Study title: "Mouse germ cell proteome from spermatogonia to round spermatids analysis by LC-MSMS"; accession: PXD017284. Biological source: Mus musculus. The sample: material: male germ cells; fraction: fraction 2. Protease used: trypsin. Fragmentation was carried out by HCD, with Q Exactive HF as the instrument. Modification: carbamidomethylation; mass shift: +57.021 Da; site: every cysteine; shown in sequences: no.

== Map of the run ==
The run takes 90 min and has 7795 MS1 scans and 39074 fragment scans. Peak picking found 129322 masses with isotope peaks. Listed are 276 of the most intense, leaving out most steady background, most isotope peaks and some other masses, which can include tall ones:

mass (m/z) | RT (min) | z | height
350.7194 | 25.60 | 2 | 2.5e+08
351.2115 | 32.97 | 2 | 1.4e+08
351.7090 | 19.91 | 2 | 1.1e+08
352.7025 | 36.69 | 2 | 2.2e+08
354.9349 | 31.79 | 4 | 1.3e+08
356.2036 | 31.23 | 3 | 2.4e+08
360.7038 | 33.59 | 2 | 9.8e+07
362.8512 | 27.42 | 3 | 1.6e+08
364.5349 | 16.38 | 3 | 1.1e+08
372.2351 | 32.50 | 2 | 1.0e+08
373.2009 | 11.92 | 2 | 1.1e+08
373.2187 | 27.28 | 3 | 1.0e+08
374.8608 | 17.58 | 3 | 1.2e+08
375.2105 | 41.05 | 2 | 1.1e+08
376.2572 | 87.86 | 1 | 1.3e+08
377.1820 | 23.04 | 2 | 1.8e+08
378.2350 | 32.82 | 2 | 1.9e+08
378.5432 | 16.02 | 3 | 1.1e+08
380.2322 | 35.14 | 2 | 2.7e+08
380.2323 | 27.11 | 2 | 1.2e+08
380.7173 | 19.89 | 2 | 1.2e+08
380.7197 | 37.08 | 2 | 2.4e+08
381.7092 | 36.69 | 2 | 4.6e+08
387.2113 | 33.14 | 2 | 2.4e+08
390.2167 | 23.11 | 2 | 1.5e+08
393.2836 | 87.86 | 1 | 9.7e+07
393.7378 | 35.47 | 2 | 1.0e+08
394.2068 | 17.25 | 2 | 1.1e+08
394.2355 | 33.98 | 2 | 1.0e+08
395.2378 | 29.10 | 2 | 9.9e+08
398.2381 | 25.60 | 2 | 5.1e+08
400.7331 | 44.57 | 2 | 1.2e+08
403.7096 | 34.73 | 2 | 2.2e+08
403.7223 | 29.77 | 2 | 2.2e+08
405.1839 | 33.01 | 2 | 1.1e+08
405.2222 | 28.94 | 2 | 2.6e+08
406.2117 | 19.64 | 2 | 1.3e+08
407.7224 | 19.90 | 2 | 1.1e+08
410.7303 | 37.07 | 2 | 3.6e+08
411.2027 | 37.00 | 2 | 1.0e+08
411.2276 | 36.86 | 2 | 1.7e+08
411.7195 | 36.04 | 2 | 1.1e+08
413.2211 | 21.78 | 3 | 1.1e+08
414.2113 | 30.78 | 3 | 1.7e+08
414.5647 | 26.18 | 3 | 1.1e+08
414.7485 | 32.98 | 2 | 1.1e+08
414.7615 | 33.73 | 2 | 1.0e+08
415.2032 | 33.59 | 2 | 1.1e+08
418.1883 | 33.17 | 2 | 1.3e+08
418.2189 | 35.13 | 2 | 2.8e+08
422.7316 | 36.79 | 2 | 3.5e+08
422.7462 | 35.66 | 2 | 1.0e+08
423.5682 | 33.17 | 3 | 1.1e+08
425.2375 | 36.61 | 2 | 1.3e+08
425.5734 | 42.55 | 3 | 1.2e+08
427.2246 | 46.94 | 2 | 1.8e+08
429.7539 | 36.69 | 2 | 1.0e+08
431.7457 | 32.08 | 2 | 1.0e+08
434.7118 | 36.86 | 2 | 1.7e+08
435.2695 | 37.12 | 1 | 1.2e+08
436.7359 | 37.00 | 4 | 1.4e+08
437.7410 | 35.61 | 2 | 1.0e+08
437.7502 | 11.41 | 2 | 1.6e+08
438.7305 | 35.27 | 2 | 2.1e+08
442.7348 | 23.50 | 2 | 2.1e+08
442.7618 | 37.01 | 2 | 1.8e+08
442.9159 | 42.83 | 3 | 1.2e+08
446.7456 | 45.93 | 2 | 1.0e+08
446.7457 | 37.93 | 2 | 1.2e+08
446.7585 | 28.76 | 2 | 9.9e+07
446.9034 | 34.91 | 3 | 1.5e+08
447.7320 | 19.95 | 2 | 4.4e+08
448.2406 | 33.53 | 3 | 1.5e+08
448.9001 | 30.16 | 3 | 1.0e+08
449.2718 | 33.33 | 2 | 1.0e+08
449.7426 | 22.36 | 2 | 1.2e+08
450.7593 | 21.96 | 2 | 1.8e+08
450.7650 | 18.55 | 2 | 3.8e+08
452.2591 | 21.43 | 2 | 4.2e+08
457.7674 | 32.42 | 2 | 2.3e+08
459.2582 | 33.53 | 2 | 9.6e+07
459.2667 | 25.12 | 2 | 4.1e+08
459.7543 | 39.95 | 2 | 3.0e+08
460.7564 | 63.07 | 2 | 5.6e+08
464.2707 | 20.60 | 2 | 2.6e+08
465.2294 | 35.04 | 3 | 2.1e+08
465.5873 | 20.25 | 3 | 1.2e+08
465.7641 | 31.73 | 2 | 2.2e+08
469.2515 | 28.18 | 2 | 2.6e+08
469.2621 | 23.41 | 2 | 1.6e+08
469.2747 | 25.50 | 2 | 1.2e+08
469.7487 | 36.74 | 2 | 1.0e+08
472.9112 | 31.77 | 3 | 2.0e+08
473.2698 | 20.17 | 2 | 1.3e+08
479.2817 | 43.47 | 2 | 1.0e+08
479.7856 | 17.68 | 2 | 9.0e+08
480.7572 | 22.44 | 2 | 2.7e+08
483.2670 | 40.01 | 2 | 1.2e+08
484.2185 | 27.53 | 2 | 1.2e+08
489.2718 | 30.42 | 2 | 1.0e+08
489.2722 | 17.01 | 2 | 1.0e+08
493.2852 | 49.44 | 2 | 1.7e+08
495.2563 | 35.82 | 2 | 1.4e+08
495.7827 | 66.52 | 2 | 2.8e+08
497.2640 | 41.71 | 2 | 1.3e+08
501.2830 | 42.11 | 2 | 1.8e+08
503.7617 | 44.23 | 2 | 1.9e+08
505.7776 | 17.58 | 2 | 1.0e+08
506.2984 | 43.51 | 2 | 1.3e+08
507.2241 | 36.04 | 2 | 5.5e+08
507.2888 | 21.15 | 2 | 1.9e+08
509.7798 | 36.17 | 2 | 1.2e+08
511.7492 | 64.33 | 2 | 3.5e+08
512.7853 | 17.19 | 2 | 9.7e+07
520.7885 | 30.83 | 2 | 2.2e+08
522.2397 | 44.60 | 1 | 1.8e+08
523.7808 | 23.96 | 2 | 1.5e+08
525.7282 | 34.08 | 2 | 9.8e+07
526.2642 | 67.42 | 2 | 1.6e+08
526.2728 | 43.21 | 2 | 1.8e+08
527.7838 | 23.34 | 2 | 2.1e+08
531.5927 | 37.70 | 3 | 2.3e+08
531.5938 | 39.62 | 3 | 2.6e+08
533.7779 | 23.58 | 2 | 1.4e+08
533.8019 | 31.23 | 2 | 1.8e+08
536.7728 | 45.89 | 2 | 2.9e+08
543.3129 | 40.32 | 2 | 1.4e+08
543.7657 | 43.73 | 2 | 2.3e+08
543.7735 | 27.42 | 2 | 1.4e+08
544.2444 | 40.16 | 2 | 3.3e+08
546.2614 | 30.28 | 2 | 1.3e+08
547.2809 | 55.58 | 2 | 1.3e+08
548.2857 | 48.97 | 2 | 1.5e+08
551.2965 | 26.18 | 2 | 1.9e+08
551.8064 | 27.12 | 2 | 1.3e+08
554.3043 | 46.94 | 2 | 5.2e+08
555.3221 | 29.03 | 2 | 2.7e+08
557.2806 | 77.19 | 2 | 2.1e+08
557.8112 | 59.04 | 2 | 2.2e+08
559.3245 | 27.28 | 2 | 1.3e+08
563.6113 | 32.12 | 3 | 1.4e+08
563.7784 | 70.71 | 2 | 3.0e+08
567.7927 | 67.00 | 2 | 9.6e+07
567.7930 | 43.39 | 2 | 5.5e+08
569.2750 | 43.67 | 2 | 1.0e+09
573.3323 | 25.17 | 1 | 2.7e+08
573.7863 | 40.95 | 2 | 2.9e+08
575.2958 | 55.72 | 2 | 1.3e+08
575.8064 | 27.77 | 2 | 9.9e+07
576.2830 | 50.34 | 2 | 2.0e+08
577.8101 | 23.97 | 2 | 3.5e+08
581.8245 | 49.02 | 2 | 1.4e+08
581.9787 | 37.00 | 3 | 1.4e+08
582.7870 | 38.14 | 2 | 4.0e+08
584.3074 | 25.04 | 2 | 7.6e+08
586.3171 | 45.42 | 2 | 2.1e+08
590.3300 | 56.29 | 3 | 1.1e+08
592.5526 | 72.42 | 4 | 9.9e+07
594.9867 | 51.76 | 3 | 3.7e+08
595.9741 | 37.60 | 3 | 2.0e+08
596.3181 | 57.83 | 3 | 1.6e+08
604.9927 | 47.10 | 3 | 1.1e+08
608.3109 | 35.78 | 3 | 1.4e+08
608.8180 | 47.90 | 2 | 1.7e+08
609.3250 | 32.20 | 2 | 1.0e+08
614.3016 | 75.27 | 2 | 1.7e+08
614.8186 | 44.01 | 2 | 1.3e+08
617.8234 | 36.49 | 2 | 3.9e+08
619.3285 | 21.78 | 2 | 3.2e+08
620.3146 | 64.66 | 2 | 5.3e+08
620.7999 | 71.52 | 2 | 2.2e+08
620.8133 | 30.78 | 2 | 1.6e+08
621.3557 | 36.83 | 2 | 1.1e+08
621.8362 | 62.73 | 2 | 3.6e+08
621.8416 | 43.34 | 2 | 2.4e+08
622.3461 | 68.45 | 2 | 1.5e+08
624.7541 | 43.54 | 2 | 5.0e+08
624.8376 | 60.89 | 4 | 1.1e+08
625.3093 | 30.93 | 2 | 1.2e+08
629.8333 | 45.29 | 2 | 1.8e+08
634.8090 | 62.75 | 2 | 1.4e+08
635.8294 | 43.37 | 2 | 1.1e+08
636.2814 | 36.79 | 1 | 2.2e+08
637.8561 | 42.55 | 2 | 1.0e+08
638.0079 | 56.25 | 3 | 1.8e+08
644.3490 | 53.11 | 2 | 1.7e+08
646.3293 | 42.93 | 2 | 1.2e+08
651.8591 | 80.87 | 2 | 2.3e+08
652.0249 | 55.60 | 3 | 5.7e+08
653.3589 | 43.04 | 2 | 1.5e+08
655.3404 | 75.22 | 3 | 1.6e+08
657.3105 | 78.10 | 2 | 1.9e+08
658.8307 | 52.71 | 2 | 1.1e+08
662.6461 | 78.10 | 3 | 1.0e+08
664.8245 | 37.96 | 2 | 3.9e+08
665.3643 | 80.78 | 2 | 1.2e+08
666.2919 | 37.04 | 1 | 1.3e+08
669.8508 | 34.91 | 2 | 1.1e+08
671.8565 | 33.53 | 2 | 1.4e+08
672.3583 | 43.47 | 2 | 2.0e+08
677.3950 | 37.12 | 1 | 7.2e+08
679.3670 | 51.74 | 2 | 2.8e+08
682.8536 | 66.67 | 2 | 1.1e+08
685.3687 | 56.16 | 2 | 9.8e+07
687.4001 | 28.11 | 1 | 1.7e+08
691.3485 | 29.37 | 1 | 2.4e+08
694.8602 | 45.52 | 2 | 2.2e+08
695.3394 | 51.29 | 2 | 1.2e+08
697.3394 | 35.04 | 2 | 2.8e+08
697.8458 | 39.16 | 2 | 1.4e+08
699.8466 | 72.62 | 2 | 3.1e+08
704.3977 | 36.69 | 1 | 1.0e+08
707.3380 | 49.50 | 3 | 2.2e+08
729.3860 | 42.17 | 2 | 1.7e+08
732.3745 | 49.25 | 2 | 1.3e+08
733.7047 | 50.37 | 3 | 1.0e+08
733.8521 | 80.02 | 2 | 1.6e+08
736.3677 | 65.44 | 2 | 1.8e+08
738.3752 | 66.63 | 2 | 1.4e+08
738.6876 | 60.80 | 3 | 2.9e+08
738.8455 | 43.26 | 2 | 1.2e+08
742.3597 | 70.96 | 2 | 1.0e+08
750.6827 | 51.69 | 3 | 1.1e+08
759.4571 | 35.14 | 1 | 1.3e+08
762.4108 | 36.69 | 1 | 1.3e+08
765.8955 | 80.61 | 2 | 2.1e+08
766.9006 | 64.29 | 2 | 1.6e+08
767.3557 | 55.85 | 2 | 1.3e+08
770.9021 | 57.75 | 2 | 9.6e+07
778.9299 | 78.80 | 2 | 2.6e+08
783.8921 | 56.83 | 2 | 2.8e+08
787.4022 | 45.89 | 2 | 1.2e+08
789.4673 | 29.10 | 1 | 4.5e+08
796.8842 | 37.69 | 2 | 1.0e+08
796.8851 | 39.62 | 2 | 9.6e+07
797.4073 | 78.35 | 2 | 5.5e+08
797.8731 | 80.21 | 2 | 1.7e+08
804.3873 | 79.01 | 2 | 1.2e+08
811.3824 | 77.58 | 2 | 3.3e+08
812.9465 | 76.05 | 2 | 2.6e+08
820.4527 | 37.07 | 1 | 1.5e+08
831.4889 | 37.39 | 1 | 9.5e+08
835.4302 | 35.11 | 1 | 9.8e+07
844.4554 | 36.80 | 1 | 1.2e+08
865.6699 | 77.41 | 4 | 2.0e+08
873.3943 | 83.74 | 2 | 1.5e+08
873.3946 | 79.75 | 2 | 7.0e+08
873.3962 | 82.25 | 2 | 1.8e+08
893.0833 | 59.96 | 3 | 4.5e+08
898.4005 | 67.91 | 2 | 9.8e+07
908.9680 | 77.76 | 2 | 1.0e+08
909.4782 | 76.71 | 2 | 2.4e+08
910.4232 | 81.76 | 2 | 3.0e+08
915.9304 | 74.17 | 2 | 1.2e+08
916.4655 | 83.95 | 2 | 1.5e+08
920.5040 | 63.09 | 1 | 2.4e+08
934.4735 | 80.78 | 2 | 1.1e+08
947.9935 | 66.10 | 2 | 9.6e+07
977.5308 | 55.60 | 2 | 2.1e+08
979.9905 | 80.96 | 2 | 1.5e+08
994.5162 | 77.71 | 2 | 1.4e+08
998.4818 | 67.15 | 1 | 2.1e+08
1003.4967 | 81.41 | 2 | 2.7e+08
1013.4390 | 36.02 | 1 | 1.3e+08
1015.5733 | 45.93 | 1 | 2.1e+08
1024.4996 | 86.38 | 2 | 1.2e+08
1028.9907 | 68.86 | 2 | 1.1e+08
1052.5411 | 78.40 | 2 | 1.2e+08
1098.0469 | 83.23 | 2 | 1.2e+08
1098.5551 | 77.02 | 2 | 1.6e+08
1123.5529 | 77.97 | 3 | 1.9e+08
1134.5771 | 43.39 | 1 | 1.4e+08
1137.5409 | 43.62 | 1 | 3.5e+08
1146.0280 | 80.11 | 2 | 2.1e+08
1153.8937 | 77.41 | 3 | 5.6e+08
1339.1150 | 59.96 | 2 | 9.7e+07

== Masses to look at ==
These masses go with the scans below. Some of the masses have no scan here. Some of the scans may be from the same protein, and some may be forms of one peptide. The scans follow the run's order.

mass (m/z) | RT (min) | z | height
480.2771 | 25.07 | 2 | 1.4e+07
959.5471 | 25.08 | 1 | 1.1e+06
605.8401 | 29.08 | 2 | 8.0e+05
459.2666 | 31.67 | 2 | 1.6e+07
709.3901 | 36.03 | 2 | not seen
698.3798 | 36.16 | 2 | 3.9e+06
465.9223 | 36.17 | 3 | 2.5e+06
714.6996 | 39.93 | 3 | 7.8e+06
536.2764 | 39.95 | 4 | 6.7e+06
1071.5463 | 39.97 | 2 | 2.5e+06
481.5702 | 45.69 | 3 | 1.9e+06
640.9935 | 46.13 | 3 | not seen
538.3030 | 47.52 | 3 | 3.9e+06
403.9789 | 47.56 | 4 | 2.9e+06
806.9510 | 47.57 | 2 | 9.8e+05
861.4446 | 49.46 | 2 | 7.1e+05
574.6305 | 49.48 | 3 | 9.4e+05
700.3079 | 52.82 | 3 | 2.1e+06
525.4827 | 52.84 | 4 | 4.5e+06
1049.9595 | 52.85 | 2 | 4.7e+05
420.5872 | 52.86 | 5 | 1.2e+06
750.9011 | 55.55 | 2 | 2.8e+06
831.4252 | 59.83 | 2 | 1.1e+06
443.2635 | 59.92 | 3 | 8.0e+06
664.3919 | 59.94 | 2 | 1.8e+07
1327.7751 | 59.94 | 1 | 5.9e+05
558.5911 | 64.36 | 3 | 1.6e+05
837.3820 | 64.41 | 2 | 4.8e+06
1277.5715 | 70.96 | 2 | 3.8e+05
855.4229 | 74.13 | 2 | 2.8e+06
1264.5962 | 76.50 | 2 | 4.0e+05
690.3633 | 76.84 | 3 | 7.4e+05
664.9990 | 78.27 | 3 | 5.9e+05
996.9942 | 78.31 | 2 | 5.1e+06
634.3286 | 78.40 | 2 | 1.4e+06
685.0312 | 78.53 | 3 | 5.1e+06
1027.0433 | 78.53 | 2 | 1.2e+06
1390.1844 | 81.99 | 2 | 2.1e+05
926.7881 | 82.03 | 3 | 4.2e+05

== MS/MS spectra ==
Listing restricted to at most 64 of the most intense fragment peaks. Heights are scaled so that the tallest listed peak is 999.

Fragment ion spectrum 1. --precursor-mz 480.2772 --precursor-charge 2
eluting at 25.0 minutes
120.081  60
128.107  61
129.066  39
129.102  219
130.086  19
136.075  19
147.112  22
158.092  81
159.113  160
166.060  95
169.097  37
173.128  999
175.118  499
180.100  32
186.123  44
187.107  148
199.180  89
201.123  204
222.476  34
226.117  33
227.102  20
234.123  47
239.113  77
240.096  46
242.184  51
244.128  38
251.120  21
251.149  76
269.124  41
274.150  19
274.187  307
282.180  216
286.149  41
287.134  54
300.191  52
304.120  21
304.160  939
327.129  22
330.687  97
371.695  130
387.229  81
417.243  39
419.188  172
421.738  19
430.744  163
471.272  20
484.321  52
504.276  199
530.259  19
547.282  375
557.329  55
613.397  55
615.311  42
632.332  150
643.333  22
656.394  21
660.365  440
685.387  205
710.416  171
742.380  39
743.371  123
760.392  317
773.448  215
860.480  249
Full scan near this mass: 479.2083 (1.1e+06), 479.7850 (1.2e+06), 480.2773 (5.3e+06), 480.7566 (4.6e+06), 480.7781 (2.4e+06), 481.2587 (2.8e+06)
Possible peptides:
#1 VSLLKDER, 99%
Source protein: U3 small nucleolar ribonucleoprotein protein MPP10 (Mphosph10, Q810V0)
Peak labels: 175.12 y1 +R, 304.16 y2 +E, 419.19 y3 +D, 547.28 y4 +K, 660.37 y5 +L, 330.69 y5(2+), 773.45 y6 +L, 387.23 y6(2+), 860.48 y7 +S, 430.74 y7(2+), 187.11 b2 +VS, 300.19 b3 +L, 656.39 b6 +LKD, 158.09 y1-NH3, 286.15 y2-H2O, 287.13 y2-NH3, 530.26 y4-NH3, 643.33 y5-NH3, 421.74 y7-H2O(2+), 169.10 b2-H2O, 282.18 b3-H2O, 159.11 a2, 471.27 p-H2O(2+), 173.13 internal SL-CO, 201.12 internal SL, 242.18 internal LK, 244.13 internal KD

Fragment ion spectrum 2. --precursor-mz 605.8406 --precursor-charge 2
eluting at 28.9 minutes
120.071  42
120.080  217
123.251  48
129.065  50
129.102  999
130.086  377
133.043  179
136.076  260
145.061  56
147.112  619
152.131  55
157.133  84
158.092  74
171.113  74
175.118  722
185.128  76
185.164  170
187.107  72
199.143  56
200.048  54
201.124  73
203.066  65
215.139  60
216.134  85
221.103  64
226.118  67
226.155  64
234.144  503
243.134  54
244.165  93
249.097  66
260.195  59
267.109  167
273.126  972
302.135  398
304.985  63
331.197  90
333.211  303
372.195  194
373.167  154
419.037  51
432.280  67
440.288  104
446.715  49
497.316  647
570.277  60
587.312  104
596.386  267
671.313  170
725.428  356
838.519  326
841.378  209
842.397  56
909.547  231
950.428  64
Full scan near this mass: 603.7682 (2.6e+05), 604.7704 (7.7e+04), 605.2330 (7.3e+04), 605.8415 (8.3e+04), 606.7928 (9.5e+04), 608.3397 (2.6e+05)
Possible peptides:
#1 SDVALEVPPKR, 99%
Source protein: Lymphocyte-specific helicase (Hells, Q60848)
Peak labels: 175.12 y1 +R, 497.32 y4 +PPK, 596.39 y5 +V, 725.43 y6 +E, 838.52 y7 +L, 909.55 y8 +A, 203.07 b2 +SD, 302.14 b3 +V, 373.17 b4 +A, 158.09 y1-NH3

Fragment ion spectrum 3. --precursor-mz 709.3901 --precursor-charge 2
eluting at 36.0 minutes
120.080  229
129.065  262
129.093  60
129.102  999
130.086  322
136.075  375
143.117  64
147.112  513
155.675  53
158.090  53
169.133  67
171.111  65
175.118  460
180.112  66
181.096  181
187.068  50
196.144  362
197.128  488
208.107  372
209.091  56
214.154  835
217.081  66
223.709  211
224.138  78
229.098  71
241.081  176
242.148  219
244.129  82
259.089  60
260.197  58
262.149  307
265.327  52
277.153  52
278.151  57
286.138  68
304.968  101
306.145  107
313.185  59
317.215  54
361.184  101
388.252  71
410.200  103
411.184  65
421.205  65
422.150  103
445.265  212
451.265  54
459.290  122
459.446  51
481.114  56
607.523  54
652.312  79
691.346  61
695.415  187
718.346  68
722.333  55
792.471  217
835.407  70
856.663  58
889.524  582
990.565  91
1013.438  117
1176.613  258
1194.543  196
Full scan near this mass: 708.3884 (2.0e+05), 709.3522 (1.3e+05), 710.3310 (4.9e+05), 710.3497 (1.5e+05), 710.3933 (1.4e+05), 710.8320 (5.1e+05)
Possible peptides:
#1 QIADTPPHVAAGLK, 99%
Source protein: Splicing factor 45 (Rbm17, Q8JZX4)
Peak labels: 147.11 y1 +K, 260.20 y2 +L, 317.22 y3 +G, 388.25 y4 +A, 459.29 y5 +A, 695.42 y7 +HV, 792.47 y8 +P, 889.52 y9 +P, 445.27 y9(2+), 990.57 y10 +T, 1176.61 y12 +AD, 242.15 b2 +QI, 313.19 b3 +A, 129.10 y1-H2O, 130.09 y1-NH3, 224.14 b2-H2O, 410.20 b4-H2O, 411.18 b4-NH3, 214.15 a2

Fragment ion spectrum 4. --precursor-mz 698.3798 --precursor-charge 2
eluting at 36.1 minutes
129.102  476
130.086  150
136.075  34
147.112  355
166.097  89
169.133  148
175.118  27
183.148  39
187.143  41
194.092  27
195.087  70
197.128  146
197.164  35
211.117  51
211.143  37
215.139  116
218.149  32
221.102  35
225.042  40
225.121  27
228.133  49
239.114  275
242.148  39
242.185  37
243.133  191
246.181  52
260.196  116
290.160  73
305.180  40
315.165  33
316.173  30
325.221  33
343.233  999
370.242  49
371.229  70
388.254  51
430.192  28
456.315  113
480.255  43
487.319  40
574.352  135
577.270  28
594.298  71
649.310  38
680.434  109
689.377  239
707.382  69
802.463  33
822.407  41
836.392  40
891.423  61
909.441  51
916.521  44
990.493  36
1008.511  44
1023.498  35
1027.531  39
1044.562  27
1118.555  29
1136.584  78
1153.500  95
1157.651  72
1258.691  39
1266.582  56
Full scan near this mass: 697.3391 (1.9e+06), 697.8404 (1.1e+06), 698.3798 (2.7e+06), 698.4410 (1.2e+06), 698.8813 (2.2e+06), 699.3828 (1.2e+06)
Possible peptides:
#1 HTLQNIN[Deamidated]SVQLK, 99%
Source protein: Cytoskeleton-associated protein 5 (Ckap5, A2AGT5)
Peak labels: 147.11 y1 +K, 260.20 y2 +L, 388.25 y3 +Q, 487.32 y4 +V, 574.35 y5 +S, 689.38 y6 +N[Deamidated], 802.46 y7 +I, 916.52 y8 +N, 1044.56 y9 +Q, 1157.65 y10 +L, 1258.69 y11 +T, 239.11 b2 +HT, 480.26 b4 +LQ, 594.30 b5 +N, 707.38 b6 +I, 822.41 b7 +N[Deamidated], 909.44 b8 +S, 1008.51 b9 +V, 129.10 y1-H2O, 130.09 y1-NH3, 242.19 y2-H2O, 370.24 y3-H2O, 371.23 y3-NH3, 1027.53 y9-NH3, 221.10 b2-H2O, 577.27 b5-NH3, 891.42 b8-H2O, 990.49 b9-H2O, 1118.56 b10-H2O, 211.12 a2, 315.17 internal SVQ, 430.19 internal NIN[Deamidated]S

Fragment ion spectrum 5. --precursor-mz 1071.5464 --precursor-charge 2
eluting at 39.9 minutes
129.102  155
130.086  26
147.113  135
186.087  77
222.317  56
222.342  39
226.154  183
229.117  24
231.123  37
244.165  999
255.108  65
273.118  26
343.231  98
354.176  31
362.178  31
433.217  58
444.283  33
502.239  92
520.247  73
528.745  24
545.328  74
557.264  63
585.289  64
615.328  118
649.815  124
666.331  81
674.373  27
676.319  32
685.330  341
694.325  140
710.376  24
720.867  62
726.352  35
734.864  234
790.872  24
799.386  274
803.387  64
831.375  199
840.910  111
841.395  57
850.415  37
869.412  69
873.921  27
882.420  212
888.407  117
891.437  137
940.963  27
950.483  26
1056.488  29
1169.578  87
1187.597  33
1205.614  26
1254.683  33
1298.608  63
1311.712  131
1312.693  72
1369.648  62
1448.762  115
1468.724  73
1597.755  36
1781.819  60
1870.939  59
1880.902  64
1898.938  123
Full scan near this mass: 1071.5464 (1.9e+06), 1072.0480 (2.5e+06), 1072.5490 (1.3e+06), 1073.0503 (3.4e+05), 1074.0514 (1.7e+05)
Possible peptides:
#1 NASVNAHHGPALEAVETTVPK, 99%
Source protein: Tyrosine-protein kinase BAZ1B (Baz1b, Q9Z277)
Peak labels: 147.11 y1 +K, 244.17 y2 +P, 343.23 y3 +V, 444.28 y4 +T, 545.33 y5 +T, 674.37 y6 +E, 1254.68 y12, 1311.71 y13 +G, 1448.76 y14 +H, 186.09 b2 +NA, 273.12 b3 +S, 557.26 b6 +VNA, 694.33 b7 +H, 831.38 b8 +H, 888.41 b9 +G, 1056.49 b11 +PA, 528.75 b11(2+), 1169.58 b12 +L, 585.29 b12(2+), 1298.61 b13 +E, 649.82 b13(2+), 1369.65 b14 +A, 685.33 b14(2+), 1468.72 b15 +V, 734.86 b15(2+), 1597.76 b16 +E, 799.39 b16(2+), 1898.94 b19 +TTV, 129.10 y1-H2O, 130.09 y1-NH3, 226.15 y2-H2O, 255.11 b3-H2O, 354.18 b4-H2O, 676.32 b7-H2O, 520.25 b11-NH3(2+), 726.35 b15-NH3(2+), 790.87 b16-NH3(2+), 840.91 b17-H2O(2+), 841.40 b17-NH3(2+), 891.44 b18-H2O(2+), 1880.90 b19-H2O, 940.96 b19-H2O(2+), 666.33 a7, 803.39 a8, 1870.94 a19, 229.12 internal VE

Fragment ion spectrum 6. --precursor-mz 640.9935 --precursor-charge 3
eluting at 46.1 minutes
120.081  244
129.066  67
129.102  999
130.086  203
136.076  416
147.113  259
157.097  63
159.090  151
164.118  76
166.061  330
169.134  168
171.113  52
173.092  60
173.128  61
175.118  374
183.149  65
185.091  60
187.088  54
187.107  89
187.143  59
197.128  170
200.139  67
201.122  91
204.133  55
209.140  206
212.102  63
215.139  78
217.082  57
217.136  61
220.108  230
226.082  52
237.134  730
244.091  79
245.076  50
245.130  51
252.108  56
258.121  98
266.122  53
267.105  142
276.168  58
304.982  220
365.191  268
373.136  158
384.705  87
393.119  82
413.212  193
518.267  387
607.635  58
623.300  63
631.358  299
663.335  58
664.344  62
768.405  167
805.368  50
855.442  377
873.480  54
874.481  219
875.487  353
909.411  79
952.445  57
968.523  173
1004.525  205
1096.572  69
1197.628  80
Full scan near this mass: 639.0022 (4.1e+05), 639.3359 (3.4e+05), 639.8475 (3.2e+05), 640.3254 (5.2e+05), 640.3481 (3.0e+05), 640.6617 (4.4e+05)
Possible peptides:
#1 VHQDEITQLSHLGQGTR at M+2, 99%
Source protein: Non-receptor tyrosine-protein kinase TYK2 (Tyk2, Q9R117)
Peak labels: 175.12 y1 +R, 276.17 y2 +T, 518.27 y5 +GQG, 631.36 y6 +L, 768.41 y7 +H, 384.71 y7(2+), 855.44 y8 +S, 968.52 y9 +L, 1096.57 y10 +Q, 1197.63 y11 +T, 237.13 b2 +VH, 365.19 b3 +Q, 805.37 b7-H2O, 209.14 a2, 373.14 internal QDE

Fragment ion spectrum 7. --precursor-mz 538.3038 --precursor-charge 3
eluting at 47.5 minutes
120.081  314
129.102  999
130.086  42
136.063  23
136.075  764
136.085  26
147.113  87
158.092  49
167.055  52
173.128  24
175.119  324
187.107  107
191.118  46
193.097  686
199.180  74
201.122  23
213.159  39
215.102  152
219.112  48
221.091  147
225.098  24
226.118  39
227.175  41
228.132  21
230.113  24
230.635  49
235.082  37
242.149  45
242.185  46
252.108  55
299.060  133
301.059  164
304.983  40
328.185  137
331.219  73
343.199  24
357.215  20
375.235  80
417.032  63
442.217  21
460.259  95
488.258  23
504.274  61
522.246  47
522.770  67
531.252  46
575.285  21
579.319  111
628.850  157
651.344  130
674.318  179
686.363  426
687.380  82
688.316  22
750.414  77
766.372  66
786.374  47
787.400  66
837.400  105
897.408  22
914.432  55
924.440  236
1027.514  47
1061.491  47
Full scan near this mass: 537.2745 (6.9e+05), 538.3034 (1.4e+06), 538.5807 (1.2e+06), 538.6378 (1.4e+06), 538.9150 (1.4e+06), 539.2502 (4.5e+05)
Possible peptides:
#1 LKDVLLQVEDERR, 99%
Source protein: Myosin-9 (Myh9, Q8VDD5)
Peak labels: 175.12 y1 +R, 331.22 y2 +R, 460.26 y3 +E, 230.64 y3(2+), 575.29 y4 +D, 522.77 y8(2+), 579.32 y9(2+) +L, 628.85 y10(2+) +V, 686.36 y11(2+) +D, 750.41 y12(2+) +K, 242.19 b2 +LK, 357.22 b3 +D, 158.09 y1-NH3, 786.37 y6-NH3, 914.43 y7-NH3, 1027.51 y8-NH3, 328.19 internal DVL, 343.20 internal KDV
Probable second peptide in the scan: GYAFNHSADFETVR, charge 3, m/z 538.58; its peaks: 221.09 b2, 375.24 y3, 504.27 y4, 651.34 y5, 766.37 y6, 924.44 y8

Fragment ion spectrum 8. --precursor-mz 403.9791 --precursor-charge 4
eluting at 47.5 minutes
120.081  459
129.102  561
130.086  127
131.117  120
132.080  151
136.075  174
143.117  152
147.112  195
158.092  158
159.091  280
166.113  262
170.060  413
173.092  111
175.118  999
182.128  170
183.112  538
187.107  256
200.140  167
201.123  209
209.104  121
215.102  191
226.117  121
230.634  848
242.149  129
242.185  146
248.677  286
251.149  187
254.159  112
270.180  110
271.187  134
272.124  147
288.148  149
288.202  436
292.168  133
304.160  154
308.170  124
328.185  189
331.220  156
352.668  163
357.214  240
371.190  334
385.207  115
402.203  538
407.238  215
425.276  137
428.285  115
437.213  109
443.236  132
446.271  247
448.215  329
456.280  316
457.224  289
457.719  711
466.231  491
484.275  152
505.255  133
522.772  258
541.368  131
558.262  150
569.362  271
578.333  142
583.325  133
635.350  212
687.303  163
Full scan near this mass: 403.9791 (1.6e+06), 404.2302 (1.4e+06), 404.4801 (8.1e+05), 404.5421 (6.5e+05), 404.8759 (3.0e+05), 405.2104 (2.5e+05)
Same neutral mass as scan 7, in a different charge state and at about the same time. Recurring here: that scan's b2, b3, y1, y2, y3(2+) and y8(2+).
Possible peptides:
#1 LKDVLLQVEDERR, 99%
Source protein: Myosin-9 (Myh9, Q8VDD5)
Peak labels: 175.12 y1 +R, 331.22 y2 +R, 166.11 y2(2+), 230.63 y3(2+) +E, 288.15 y4(2+) +D, 352.67 y5(2+) +E, 402.20 y6(2+) +V, 466.23 y7(2+) +Q, 522.77 y8(2+) +L, 242.19 b2 +LK, 357.21 b3 +D, 456.28 b4 +V, 569.36 b5 +L, 158.09 y1-NH3, 443.24 y3-NH3, 558.26 y4-NH3, 687.30 y5-NH3, 457.22 y7-H2O(2+), 457.72 y7-NH3(2+), 428.29 a4, 541.37 a5, 187.11 internal DV-CO, 215.10 internal DV, 242.15 internal LQ, 328.19 internal DVL

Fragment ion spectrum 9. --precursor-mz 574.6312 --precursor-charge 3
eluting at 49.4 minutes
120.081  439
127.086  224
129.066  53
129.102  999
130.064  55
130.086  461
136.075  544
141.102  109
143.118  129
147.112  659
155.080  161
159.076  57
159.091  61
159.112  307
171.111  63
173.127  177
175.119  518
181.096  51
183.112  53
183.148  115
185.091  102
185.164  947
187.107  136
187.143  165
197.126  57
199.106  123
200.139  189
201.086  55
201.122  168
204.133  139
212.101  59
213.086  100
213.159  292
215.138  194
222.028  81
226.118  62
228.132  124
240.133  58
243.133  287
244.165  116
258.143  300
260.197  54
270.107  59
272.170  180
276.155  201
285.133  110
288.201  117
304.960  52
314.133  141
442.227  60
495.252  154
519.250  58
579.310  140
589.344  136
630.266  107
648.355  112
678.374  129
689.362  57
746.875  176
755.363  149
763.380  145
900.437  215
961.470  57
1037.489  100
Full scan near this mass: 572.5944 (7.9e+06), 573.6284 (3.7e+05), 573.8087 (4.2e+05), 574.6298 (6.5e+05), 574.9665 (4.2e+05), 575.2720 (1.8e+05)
Possible peptides:
#1 LVLEMVHHN[Deamidated]TASLEK, 98%
Source protein: Tyrosine-protein kinase BAZ1B (Baz1b, Q9Z277)
Peak labels: 147.11 y1 +K, 276.16 y2 +E, 648.36 y6, 763.38 y7 +N[Deamidated], 900.44 y8 +H, 1037.49 y9 +H, 519.25 y9(2+), 755.36 y13(2+), 213.16 b2 +LV, 129.10 y1-H2O, 130.09 y1-NH3, 258.14 y2-H2O, 185.16 a2

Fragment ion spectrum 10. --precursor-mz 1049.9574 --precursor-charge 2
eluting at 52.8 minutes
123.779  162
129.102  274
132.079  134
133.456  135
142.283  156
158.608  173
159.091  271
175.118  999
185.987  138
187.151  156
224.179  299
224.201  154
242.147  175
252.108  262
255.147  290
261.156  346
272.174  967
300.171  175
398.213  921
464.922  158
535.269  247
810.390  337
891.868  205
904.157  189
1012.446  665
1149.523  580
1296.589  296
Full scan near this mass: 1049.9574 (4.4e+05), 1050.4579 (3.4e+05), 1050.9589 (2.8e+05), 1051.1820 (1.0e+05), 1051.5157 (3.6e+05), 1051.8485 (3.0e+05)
Possible peptides:
#1 WLQDEMFHSDFQHHNK, 99%
Source protein: Cytoskeleton-associated protein 5 (Ckap5, A2AGT5)
Peak labels: 261.16 y2 +NK, 398.21 y3 +H, 535.27 y4 +H, 810.39 y6 +FQ, 1012.45 y8 +SD, 1149.52 y9 +H, 1296.59 y10 +F, 300.17 b2 +WL, 129.10 y1-H2O, 891.87 y14-NH3(2+), 272.17 a2, 252.11 internal HN, 159.09 imm W

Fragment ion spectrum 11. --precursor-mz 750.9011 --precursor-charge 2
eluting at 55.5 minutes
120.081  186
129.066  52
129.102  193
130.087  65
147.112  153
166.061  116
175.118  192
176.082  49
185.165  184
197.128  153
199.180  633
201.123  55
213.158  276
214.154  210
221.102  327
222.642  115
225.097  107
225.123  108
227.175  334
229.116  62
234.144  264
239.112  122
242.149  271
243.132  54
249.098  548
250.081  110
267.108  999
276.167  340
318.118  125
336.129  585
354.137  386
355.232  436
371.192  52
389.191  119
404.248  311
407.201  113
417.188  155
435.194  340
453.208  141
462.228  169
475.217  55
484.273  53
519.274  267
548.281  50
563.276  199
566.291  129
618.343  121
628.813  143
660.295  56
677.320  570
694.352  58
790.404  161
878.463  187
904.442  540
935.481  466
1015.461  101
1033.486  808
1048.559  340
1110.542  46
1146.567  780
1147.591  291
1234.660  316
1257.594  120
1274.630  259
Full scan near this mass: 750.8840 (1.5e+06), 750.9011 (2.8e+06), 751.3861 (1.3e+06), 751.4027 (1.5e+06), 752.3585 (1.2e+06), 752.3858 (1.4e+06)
Possible peptides:
#1 LLQLENINTGETR, 99%
Source protein: Tyrosine-protein phosphatase non-receptor type 2 (Ptpn2, Q06180)
Peak labels: 175.12 y1 +R, 276.17 y2 +T, 462.23 y4 +GE, 563.28 y5 +T, 677.32 y6 +N, 790.40 y7 +I, 904.44 y8 +N, 1033.49 y9 +E, 1146.57 y10 +L, 1274.63 y11 +Q, 694.35 y12(2+) +L, 227.18 b2 +LL, 355.23 b3 +Q, 660.30 y6-NH3, 1257.59 y11-NH3, 628.81 y11-H2O(2+), 199.18 a2, 371.19 internal QLE, 484.27 internal LQLE

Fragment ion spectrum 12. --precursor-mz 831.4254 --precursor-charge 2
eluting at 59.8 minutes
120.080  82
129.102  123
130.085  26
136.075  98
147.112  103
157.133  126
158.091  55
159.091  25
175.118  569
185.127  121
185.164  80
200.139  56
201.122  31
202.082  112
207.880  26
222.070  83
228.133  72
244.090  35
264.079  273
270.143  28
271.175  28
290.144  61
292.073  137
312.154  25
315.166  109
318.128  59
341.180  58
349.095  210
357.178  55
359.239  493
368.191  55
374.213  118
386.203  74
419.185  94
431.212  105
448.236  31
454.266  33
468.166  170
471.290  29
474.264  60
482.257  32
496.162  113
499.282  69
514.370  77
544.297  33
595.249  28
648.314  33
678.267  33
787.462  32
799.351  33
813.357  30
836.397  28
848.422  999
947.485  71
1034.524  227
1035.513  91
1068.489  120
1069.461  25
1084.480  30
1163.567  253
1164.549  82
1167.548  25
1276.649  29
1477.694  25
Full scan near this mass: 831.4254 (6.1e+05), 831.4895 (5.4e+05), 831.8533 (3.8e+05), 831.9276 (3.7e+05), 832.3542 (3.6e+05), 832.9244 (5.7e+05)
Possible peptides:
#1 ALSNLESVPGGYN[Deamidated]ALR, 99%
Source protein: Ubiquilin-4 (Ubqln4, Q99NB8)
Peak labels: 175.12 y1 +R, 359.24 y3 +AL, 474.26 y4 +N[Deamidated], 848.42 y8, 947.49 y9 +V, 1034.52 y10 +S, 1163.57 y11 +E, 1276.65 y12 +L, 185.13 b2 +AL, 386.20 b4 +SN, 499.28 b5 +L, 158.09 y1-NH3, 271.18 y2-NH3, 368.19 b4-H2O, 482.26 b5-NH3, 157.13 a2, 471.29 a5, 200.14 internal NL-CO, 201.12 internal LS, 202.08 internal SN, 228.13 internal NL, 315.17 internal LSN, 341.18 internal SVPG, 357.18 internal NLE, 136.08 imm Y

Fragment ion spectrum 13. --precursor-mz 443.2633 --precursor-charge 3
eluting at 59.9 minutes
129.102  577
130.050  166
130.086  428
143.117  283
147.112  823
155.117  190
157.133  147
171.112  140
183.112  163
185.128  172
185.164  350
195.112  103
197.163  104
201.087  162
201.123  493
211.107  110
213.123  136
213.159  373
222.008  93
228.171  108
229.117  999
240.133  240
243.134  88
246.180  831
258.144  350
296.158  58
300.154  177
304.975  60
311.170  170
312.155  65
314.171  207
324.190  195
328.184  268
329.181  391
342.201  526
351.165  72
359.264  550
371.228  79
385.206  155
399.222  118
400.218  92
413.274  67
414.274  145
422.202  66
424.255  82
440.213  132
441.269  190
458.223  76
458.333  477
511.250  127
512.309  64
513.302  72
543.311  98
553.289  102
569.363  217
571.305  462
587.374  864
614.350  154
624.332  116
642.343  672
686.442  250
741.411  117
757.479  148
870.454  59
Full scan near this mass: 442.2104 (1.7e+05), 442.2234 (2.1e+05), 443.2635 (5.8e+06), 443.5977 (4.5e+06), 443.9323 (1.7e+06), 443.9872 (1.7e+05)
Possible peptides:
#1 KEALEAVEVLVK, 99%
Source protein: Cytoskeleton-associated protein 5 (Ckap5, A2AGT5)
Peak labels: 147.11 y1 +K, 246.18 y2 +V, 359.26 y3 +L, 458.33 y4 +V, 587.37 y5 +E, 686.44 y6 +V, 757.48 y7 +A, 258.14 b2 +KE, 329.18 b3 +A, 571.31 b5 +LE, 642.34 b6 +A, 741.41 b7 +V, 870.45 b8 +E, 129.10 y1-H2O, 130.09 y1-NH3, 228.17 y2-H2O, 569.36 y5-H2O, 240.13 b2-H2O, 311.17 b3-H2O, 312.16 b3-NH3, 424.26 b4-H2O, 213.12 b4-NH3(2+), 624.33 b6-H2O, 543.31 a5, 614.35 a6, 143.12 internal AV-CO, 157.13 internal AL-CO, 171.11 internal AV, 185.13 internal AL, 185.16 internal VL-CO, 201.09 internal EA, 201.12 internal VE-CO, 211.11 internal VE-H2O, 213.16 internal VL, 229.12 internal VE, 243.13 internal LE, 296.16 internal EAL-H2O, 300.15 internal EAV, 314.17 internal EAL, 324.19 internal EVL-H2O, 328.18 internal VEV, 342.20 internal EVL, 385.21 internal ALEA, 399.22 internal AVEV, 441.27 internal VEVL

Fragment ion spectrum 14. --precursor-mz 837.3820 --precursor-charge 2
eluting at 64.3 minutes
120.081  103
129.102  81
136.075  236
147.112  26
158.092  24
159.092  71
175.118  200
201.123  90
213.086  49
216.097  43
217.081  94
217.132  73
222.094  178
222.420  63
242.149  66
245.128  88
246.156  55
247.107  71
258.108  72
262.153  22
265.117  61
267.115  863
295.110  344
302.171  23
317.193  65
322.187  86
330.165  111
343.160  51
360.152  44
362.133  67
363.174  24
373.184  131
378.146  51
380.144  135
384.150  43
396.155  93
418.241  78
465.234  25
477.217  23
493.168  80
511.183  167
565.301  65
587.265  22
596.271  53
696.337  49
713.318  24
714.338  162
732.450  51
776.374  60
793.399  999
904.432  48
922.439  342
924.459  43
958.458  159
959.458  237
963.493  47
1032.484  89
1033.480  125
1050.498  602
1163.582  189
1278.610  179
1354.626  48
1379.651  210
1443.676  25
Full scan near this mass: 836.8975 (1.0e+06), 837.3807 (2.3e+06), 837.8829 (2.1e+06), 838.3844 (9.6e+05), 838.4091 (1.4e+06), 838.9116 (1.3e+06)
Possible peptides:
#1 MYTDIQEPMFTAAR, 99%
Source protein: Ubiquilin-4 (Ubqln4, Q99NB8)
Peak labels: 175.12 y1 +R, 246.16 y2 +A, 317.19 y3 +A, 418.24 y4 +T, 565.30 y5 +F, 696.34 y6 +M, 793.40 y7 +P, 922.44 y8 +E, 1050.50 y9 +Q, 1163.58 y10 +I, 1278.61 y11 +D, 1379.65 y12 +T, 295.11 b2 +MY, 396.16 b3 +T, 511.18 b4 +D, 158.09 y1-NH3, 776.37 y7-NH3, 904.43 y8-H2O, 1032.48 y9-H2O, 1033.48 y9-NH3, 378.15 b3-H2O, 493.17 b4-H2O, 267.12 a2, 217.08 internal TD, 242.15 internal IQ, 247.11 internal YT-H2O, 258.11 internal QE, 265.12 internal YT, 330.17 internal TDI, 362.13 internal YTD-H2O, 380.14 internal YTD, 477.22 internal PMFT, 120.08 imm F, 136.08 imm Y

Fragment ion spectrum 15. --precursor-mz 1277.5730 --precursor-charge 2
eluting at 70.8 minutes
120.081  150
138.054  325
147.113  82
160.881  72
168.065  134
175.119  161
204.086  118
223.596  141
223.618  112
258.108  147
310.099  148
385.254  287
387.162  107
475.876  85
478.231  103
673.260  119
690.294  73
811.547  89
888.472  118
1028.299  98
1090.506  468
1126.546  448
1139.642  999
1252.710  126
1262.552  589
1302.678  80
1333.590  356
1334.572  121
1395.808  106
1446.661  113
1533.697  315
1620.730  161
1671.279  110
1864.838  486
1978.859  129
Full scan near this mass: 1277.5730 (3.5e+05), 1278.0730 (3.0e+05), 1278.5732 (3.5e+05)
Possible peptides:
#1 EQFGNNPFSSLAGN[Deamidated]SDNSSSQPLR, 90%
Source protein: Ubiquilin-4 (Ubqln4, Q99NB8)
Peak labels: 175.12 y1 +R, 385.25 y3 +PL, 1090.51 y10, 1262.55 y12 +GN[Deamidated], 1333.59 y13 +A, 1446.66 y14 +L, 1533.70 y15 +S, 1620.73 y16 +S, 1864.84 y18 +PF, 1978.86 y19 +N, 258.11 b2 +EQ, 690.29 b6, 387.16 b3-H2O, 673.26 b6-NH3, 120.08 imm F

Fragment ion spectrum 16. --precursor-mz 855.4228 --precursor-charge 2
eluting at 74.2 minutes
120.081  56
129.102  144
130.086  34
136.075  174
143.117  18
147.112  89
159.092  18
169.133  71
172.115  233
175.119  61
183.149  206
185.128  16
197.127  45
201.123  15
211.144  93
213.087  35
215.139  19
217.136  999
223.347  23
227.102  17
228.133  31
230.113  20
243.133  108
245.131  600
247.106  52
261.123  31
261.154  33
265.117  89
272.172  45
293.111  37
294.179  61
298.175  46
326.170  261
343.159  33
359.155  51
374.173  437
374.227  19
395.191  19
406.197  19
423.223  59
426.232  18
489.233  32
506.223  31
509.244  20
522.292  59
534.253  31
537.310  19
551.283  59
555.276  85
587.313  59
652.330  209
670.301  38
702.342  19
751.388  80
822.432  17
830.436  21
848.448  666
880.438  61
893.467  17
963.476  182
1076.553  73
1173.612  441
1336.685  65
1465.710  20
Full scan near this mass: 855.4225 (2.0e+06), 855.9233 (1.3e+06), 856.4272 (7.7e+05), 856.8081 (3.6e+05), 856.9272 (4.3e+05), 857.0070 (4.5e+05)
Possible peptides:
#1 MIEYPIDPVTQEFK, 99%
Source protein: Lymphocyte-specific helicase (Hells, Q60848)
Peak labels: 147.11 y1 +K, 294.18 y2 +F, 423.22 y3 +E, 551.28 y4 +Q, 652.33 y5 +T, 751.39 y6 +V, 848.45 y7 +P, 963.48 y8 +D, 1076.55 y9 +I, 1173.61 y10 +P, 587.31 y10(2+), 1336.69 y11 +Y, 1465.71 y12 +E, 245.13 b2 +MI, 374.17 b3 +E, 129.10 y1-H2O, 130.09 y1-NH3, 406.20 y3-NH3, 534.25 y4-NH3, 830.44 y7-H2O, 217.14 a2, 169.13 internal PV-CO, 183.15 internal PI-CO, 197.13 internal PV, 201.12 internal VT, 211.14 internal PI, 213.09 internal DP, 215.14 internal IE-CO, 230.11 internal TQ, 243.13 internal IE, 261.12 internal YP, 265.12 internal EY-CO, 293.11 internal EY, 298.18 internal PVT, 326.17 internal PID, 359.16 internal TQE, 426.23 internal PVTQ, 489.23 internal YPID, 506.22 internal TQEF, 522.29 internal PIDPV, 555.28 internal PVTQE, 702.34 internal PVTQEF, 120.08 imm F, 136.08 imm Y

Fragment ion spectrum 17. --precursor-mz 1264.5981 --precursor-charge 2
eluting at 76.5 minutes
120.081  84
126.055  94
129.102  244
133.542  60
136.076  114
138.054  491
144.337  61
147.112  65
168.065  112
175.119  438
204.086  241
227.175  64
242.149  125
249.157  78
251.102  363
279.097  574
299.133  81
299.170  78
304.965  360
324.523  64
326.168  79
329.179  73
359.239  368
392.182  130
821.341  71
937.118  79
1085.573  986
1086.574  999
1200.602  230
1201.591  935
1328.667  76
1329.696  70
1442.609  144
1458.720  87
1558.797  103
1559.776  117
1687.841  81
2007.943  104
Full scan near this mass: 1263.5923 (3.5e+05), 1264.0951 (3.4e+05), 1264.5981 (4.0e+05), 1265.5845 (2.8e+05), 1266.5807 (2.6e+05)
Possible peptides:
#1 DYIQSTMETEKDPQCLLDLAR at M+2, 85%
Source protein: EKC/KEOPS complex subunit Tp53rkb (Tp53rkb, Q99PW4)
Peak labels: 175.12 y1 +R, 359.24 y3 +LA, 1085.57 y9, 1200.60 y10 +D, 1558.80 y13 +TEK, 1687.84 y14 +E, 279.10 b2 +DY, 392.18 b3 +I, 821.34 b7-H2O, 251.10 a2, 227.18 internal LL, 242.15 internal IQ, 329.18 internal IQS, 136.08 imm Y, 1086.57 y9 isotope

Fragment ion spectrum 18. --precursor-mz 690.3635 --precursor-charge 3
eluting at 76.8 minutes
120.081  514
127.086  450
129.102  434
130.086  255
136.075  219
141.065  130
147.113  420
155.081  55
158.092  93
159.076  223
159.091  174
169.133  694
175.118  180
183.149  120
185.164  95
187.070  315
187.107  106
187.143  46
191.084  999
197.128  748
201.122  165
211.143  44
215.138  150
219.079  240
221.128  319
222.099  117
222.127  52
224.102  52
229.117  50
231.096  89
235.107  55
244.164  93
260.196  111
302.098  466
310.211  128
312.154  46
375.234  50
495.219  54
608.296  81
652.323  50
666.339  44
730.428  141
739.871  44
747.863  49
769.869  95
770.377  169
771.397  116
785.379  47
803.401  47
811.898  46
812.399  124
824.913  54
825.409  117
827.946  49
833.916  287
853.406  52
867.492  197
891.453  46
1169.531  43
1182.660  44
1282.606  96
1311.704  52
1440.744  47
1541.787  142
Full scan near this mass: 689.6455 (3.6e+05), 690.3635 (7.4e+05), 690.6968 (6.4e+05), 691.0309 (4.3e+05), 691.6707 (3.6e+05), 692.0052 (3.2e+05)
Possible peptides:
#1 M[Oxidation]APVITEETTLHLEDIIK, 99%
Source protein: U3 small nucleolar ribonucleoprotein protein MPP10 (Mphosph10, Q810V0)
Peak labels: 147.11 y1 +K, 260.20 y2 +I, 187.14 y3(2+) +I, 730.43 y6 +LED, 867.49 y7 +H, 1182.66 y10 +TTL, 1311.70 y11 +E, 1440.74 y12 +E, 1541.79 y13 +T, 771.40 y13(2+), 827.95 y14(2+) +I, 219.08 b2 +M[Oxidation]A, 129.10 y1-H2O, 130.09 y1-NH3, 155.08 b2-CH4SO, 191.08 a2, 310.21 internal PVI, 495.22 internal HLED

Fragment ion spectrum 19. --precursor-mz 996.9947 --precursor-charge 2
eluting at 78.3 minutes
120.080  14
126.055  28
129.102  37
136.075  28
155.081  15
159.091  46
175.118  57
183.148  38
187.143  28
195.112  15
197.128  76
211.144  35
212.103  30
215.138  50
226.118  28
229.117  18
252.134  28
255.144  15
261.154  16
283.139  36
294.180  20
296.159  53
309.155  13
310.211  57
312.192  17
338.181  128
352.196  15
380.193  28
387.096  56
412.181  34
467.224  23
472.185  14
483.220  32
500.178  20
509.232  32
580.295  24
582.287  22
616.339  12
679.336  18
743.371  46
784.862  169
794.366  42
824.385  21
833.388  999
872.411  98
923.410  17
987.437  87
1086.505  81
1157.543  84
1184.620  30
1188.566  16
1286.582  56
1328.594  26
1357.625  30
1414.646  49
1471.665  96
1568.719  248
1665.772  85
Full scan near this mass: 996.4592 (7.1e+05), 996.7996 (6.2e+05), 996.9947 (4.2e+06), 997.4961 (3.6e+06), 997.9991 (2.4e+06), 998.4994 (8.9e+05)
Possible peptides:
#1 LTLPPGGAEAVDEYLEYR, 99%
Source protein: Protein FAM221A (Fam221a, Q8C790)
Peak labels: 175.12 y1 +R, 338.18 y2 +Y, 467.22 y3 +E, 743.37 y5 +YL, 872.41 y6 +E, 987.44 y7 +D, 1086.51 y8 +V, 1157.54 y9 +A, 1286.58 y10 +E, 1357.63 y11 +A, 1414.65 y12 +G, 1471.67 y13 +G, 1568.72 y14 +P, 784.86 y14(2+), 1665.77 y15 +P, 833.39 y15(2+), 215.14 b2 +LT, 824.39 y15-H2O(2+), 197.13 b2-H2O, 310.21 b3-H2O, 187.14 a2, 155.08 internal PG, 183.15 internal LP-CO, 195.11 internal PP, 211.14 internal LP, 212.10 internal PGG, 252.13 internal PPG, 283.14 internal PGGA, 294.18 internal TLP-H2O, 309.16 internal PPGG, 312.19 internal TLP, 380.19 internal PPGGA, 412.18 internal PGGAE, 483.22 internal PGGAEA, 509.23 internal PPGGAE, 136.08 imm Y

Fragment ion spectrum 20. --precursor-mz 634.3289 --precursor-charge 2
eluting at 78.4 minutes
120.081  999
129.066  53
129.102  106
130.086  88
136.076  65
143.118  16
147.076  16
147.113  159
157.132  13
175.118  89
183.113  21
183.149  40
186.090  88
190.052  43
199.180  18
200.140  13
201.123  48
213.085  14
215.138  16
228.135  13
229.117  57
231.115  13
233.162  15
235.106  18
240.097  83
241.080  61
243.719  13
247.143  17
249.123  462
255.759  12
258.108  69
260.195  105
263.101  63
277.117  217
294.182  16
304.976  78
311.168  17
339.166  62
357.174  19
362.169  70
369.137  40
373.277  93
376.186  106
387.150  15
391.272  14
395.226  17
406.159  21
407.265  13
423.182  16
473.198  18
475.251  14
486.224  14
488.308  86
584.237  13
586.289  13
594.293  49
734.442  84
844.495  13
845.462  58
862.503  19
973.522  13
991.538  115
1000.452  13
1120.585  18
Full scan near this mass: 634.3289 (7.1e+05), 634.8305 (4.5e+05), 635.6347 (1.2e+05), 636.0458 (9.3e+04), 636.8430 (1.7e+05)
Possible peptides:
#1 FEEQVFDLLK, 99%
Source protein: Fanconi anemia group I protein homolog (Fanci, Q8K368)
Peak labels: 147.11 y1 +K, 260.20 y2 +L, 373.28 y3 +L, 488.31 y4 +D, 734.44 y6 +VF, 862.50 y7 +Q, 991.54 y8 +E, 1120.59 y9 +E, 277.12 b2 +FE, 406.16 b3 +E, 129.10 y1-H2O, 130.09 y1-NH3, 844.50 y7-H2O, 845.46 y7-NH3, 973.52 y8-H2O, 249.12 a2, 200.14 internal QV-CO, 201.12 internal DL-CO, 228.14 internal QV, 229.12 internal DL, 235.11 internal FD-CO, 240.10 internal EQ-H2O, 247.14 internal VF, 258.11 internal EQ, 263.10 internal FD, 339.17 internal EQV-H2O, 357.17 internal EQV, 362.17 internal VFD, 369.14 internal EEQ-H2O, 376.19 internal FDL, 387.15 internal EEQ, 475.25 internal VFDL, 120.08 imm F

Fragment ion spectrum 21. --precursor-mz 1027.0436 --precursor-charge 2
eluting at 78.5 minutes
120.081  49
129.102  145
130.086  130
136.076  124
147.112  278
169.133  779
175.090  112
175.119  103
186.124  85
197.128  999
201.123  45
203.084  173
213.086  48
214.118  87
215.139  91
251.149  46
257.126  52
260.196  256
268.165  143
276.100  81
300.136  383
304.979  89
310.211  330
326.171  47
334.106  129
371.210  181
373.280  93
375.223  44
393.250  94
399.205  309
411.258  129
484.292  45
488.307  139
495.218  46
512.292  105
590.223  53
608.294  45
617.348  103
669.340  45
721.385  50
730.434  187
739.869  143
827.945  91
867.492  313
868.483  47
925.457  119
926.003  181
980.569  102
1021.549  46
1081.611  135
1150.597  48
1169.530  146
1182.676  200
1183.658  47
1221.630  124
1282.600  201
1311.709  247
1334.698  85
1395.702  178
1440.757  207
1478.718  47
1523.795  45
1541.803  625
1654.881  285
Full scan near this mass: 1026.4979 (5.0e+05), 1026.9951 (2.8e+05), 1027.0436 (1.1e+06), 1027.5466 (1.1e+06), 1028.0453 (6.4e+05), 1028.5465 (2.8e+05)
Compared with scan 18, this peptide measures about 16.00 Da lighter. Shared peaks include that scan's y2, y6, y7, y10, y11, y12, y13 and y14(2+). Moved by the same mass: scan 18's b2 to 203.08.
Possible peptides:
#1 MAPVITEETTLHLEDIIK, 99%
Source protein: U3 small nucleolar ribonucleoprotein protein MPP10 (Mphosph10, Q810V0)
Peak labels: 147.11 y1 +K, 260.20 y2 +I, 373.28 y3 +I, 488.31 y4 +D, 617.35 y5 +E, 730.43 y6 +L, 867.49 y7 +H, 980.57 y8 +L, 1081.61 y9 +T, 1182.68 y10 +T, 1311.71 y11 +E, 1440.76 y12 +E, 1541.80 y13 +T, 1654.88 y14 +I, 827.95 y14(2+), 926.00 y16(2+) +PV, 203.08 b2 +MA, 300.14 b3 +P, 399.21 b4 +V, 512.29 b5 +I, 129.10 y1-H2O, 130.09 y1-NH3, 1523.80 y13-H2O, 868.48 y15-H2O(2+), 175.09 a2, 371.21 a4, 484.29 a5, 169.13 internal PV-CO, 197.13 internal PV, 215.14 internal IT, 251.15 internal LH, 268.17 internal APV, 310.21 internal PVI, 411.26 internal PVIT, 495.22 internal HLED, 669.34 internal PVITEE

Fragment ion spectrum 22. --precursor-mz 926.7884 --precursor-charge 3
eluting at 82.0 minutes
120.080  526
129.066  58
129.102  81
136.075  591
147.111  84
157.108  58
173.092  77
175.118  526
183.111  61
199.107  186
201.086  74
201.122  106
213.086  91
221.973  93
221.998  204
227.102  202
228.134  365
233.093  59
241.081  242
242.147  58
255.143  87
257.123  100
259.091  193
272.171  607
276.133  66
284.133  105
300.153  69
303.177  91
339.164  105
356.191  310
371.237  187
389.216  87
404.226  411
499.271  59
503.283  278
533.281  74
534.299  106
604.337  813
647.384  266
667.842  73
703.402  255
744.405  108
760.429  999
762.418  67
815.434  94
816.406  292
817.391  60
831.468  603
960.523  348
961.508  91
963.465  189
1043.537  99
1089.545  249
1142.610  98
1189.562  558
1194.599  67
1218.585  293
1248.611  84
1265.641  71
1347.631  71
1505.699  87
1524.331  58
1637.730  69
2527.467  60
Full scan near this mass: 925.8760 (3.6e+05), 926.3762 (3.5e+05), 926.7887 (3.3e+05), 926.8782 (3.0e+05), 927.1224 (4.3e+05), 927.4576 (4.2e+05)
Possible peptides:
#1 VQQFLQALDVMGTEEEEAGVTVTQR, 99%
Source protein: Fanconi anemia group I protein homolog (Fanci, Q8K368)
Peak labels: 175.12 y1 +R, 303.18 y2 +Q, 404.23 y3 +T, 503.28 y4 +V, 604.34 y5 +T, 703.40 y6 +V, 760.43 y7 +G, 831.47 y8 +A, 960.52 y9 +E, 1089.55 y10 +E, 1218.59 y11 +E, 1347.63 y12 +E, 1505.70 y14 +GT, 228.13 b2 +VQ, 356.19 b3 +Q, 744.41 b6 +FLQ, 815.43 b7 +A, 1043.54 b9 +LD, 1142.61 b10 +V, 157.11 y1-H2O, 339.16 b3-NH3, 129.07 internal AG, 173.09 internal EA-CO, 183.11 internal VT-H2O, 201.09 internal EA, 201.12 internal VT, 241.08 internal EE-H2O, 242.15 internal LQ, 257.12 internal QQ, 259.09 internal EE, 276.13 internal QF, 300.15 internal ALD, 389.22 internal QFL, 120.08 imm F

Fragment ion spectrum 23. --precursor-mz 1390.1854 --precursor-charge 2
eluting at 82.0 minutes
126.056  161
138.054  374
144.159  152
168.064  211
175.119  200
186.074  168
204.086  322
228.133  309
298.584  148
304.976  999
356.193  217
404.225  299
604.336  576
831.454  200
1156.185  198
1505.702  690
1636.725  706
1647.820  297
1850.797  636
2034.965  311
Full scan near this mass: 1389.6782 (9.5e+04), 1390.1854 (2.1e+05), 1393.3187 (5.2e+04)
Possible peptides:
#1 VQQFLQALDVMGTEEEEAGVTVTQR at M+1, 90%
Source protein: Fanconi anemia group I protein homolog (Fanci, Q8K368)
Peak labels: 175.12 y1 +R, 404.23 y3 +TQ, 604.34 y5 +TV, 831.45 y8 +AGV, 1505.70 y14, 1636.73 y15 +M, 2034.97 y19, 228.13 b2 +VQ, 356.19 b3 +Q

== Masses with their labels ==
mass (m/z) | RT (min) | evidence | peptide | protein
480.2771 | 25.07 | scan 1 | VSLLKDER | Mphosph10
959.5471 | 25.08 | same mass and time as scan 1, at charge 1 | VSLLKDER | Mphosph10
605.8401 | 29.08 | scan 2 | SDVALEVPPKR | Hells
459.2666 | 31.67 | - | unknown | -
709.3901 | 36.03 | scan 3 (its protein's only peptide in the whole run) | QIADTPPHVAAGLK | Rbm17 (rests on one peptide)
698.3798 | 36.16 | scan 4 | HTLQNIN[Deamidated]SVQLK | Ckap5
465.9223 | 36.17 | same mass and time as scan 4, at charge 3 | HTLQNIN[Deamidated]SVQLK | Ckap5
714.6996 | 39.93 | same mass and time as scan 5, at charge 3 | NASVNAHHGPALEAVETTVPK | Baz1b
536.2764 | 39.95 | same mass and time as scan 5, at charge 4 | NASVNAHHGPALEAVETTVPK | Baz1b
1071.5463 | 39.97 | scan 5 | NASVNAHHGPALEAVETTVPK | Baz1b
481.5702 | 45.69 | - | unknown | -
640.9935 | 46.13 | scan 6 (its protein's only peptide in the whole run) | VHQDEITQLSHLGQGTR at M+2 | Tyk2 (rests on one peptide)
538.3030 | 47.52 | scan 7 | LKDVLLQVEDERR | Myh9
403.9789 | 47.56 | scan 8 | LKDVLLQVEDERR | Myh9
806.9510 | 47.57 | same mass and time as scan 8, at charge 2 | LKDVLLQVEDERR | Myh9
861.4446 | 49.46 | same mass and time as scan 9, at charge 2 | LVLEMVHHN[Deamidated]TASLEK | Baz1b
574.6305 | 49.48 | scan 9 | LVLEMVHHN[Deamidated]TASLEK | Baz1b
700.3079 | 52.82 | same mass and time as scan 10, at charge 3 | WLQDEMFHSDFQHHNK | Ckap5
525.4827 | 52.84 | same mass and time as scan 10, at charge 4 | WLQDEMFHSDFQHHNK | Ckap5
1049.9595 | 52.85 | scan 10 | WLQDEMFHSDFQHHNK | Ckap5
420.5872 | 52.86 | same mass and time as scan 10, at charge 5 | WLQDEMFHSDFQHHNK | Ckap5
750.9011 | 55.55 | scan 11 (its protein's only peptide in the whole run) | LLQLENINTGETR | Ptpn2 (rests on one peptide)
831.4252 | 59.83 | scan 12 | ALSNLESVPGGYN[Deamidated]ALR | Ubqln4
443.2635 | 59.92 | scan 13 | KEALEAVEVLVK | Ckap5
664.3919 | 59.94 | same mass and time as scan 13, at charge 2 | KEALEAVEVLVK | Ckap5
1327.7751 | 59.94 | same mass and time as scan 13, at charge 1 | KEALEAVEVLVK | Ckap5
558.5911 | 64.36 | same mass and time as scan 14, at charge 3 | MYTDIQEPMFTAAR | Ubqln4
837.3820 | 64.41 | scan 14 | MYTDIQEPMFTAAR | Ubqln4
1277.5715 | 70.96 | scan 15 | EQFGNNPFSSLAGN[Deamidated]SDNSSSQPLR | Ubqln4
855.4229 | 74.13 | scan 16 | MIEYPIDPVTQEFK | Hells
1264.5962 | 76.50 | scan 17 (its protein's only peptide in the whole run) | DYIQSTMETEKDPQCLLDLAR at M+2 | Tp53rkb (rests on one peptide)
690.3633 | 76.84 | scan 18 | M[Oxidation]APVITEETTLHLEDIIK | Mphosph10
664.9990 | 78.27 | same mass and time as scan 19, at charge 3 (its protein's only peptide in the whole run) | LTLPPGGAEAVDEYLEYR | Fam221a (rests on one peptide)
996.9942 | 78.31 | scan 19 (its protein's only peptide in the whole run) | LTLPPGGAEAVDEYLEYR | Fam221a (rests on one peptide)
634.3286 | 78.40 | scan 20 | FEEQVFDLLK | Fanci
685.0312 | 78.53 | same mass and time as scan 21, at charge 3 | MAPVITEETTLHLEDIIK | Mphosph10
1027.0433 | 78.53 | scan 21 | MAPVITEETTLHLEDIIK | Mphosph10
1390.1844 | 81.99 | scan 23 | VQQFLQALDVMGTEEEEAGVTVTQR at M+1 | Fanci
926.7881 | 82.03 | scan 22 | VQQFLQALDVMGTEEEEAGVTVTQR | Fanci

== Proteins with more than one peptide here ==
- Scans 1, 18 and 21: 2 peptides of U3 small nucleolar ribonucleoprotein protein MPP10 (Mphosph10, Q810V0). These scans cover residues 414-431 and 628-635 of its 681 residues.
- Scans 2 and 16: 2 peptides of Lymphocyte-specific helicase (Hells, Q60848). These scans cover residues 437-447 and 559-572 of its 821 residues.
- Scans 4, 10 and 13: 3 peptides of Cytoskeleton-associated protein 5 (Ckap5, A2AGT5). These scans cover residues 201-212, 297-308 and 1207-1222 of its 2032 residues.
- Scans 5 and 9: 2 peptides of Tyrosine-protein kinase BAZ1B (Baz1b, Q9Z277). These scans cover residues 87-101 and 965-985 of its 1479 residues.
- Scans 12, 14 and 15: 3 peptides of Ubiquilin-4 (Ubqln4, Q99NB8). These scans cover residues 263-278 and 280-317 of its 596 residues.
- Scans 20, 22 and 23: 2 peptides of Fanconi anemia group I protein homolog (Fanci, Q8K368). These scans cover residues 322-331 and 926-950 of its 1330 residues.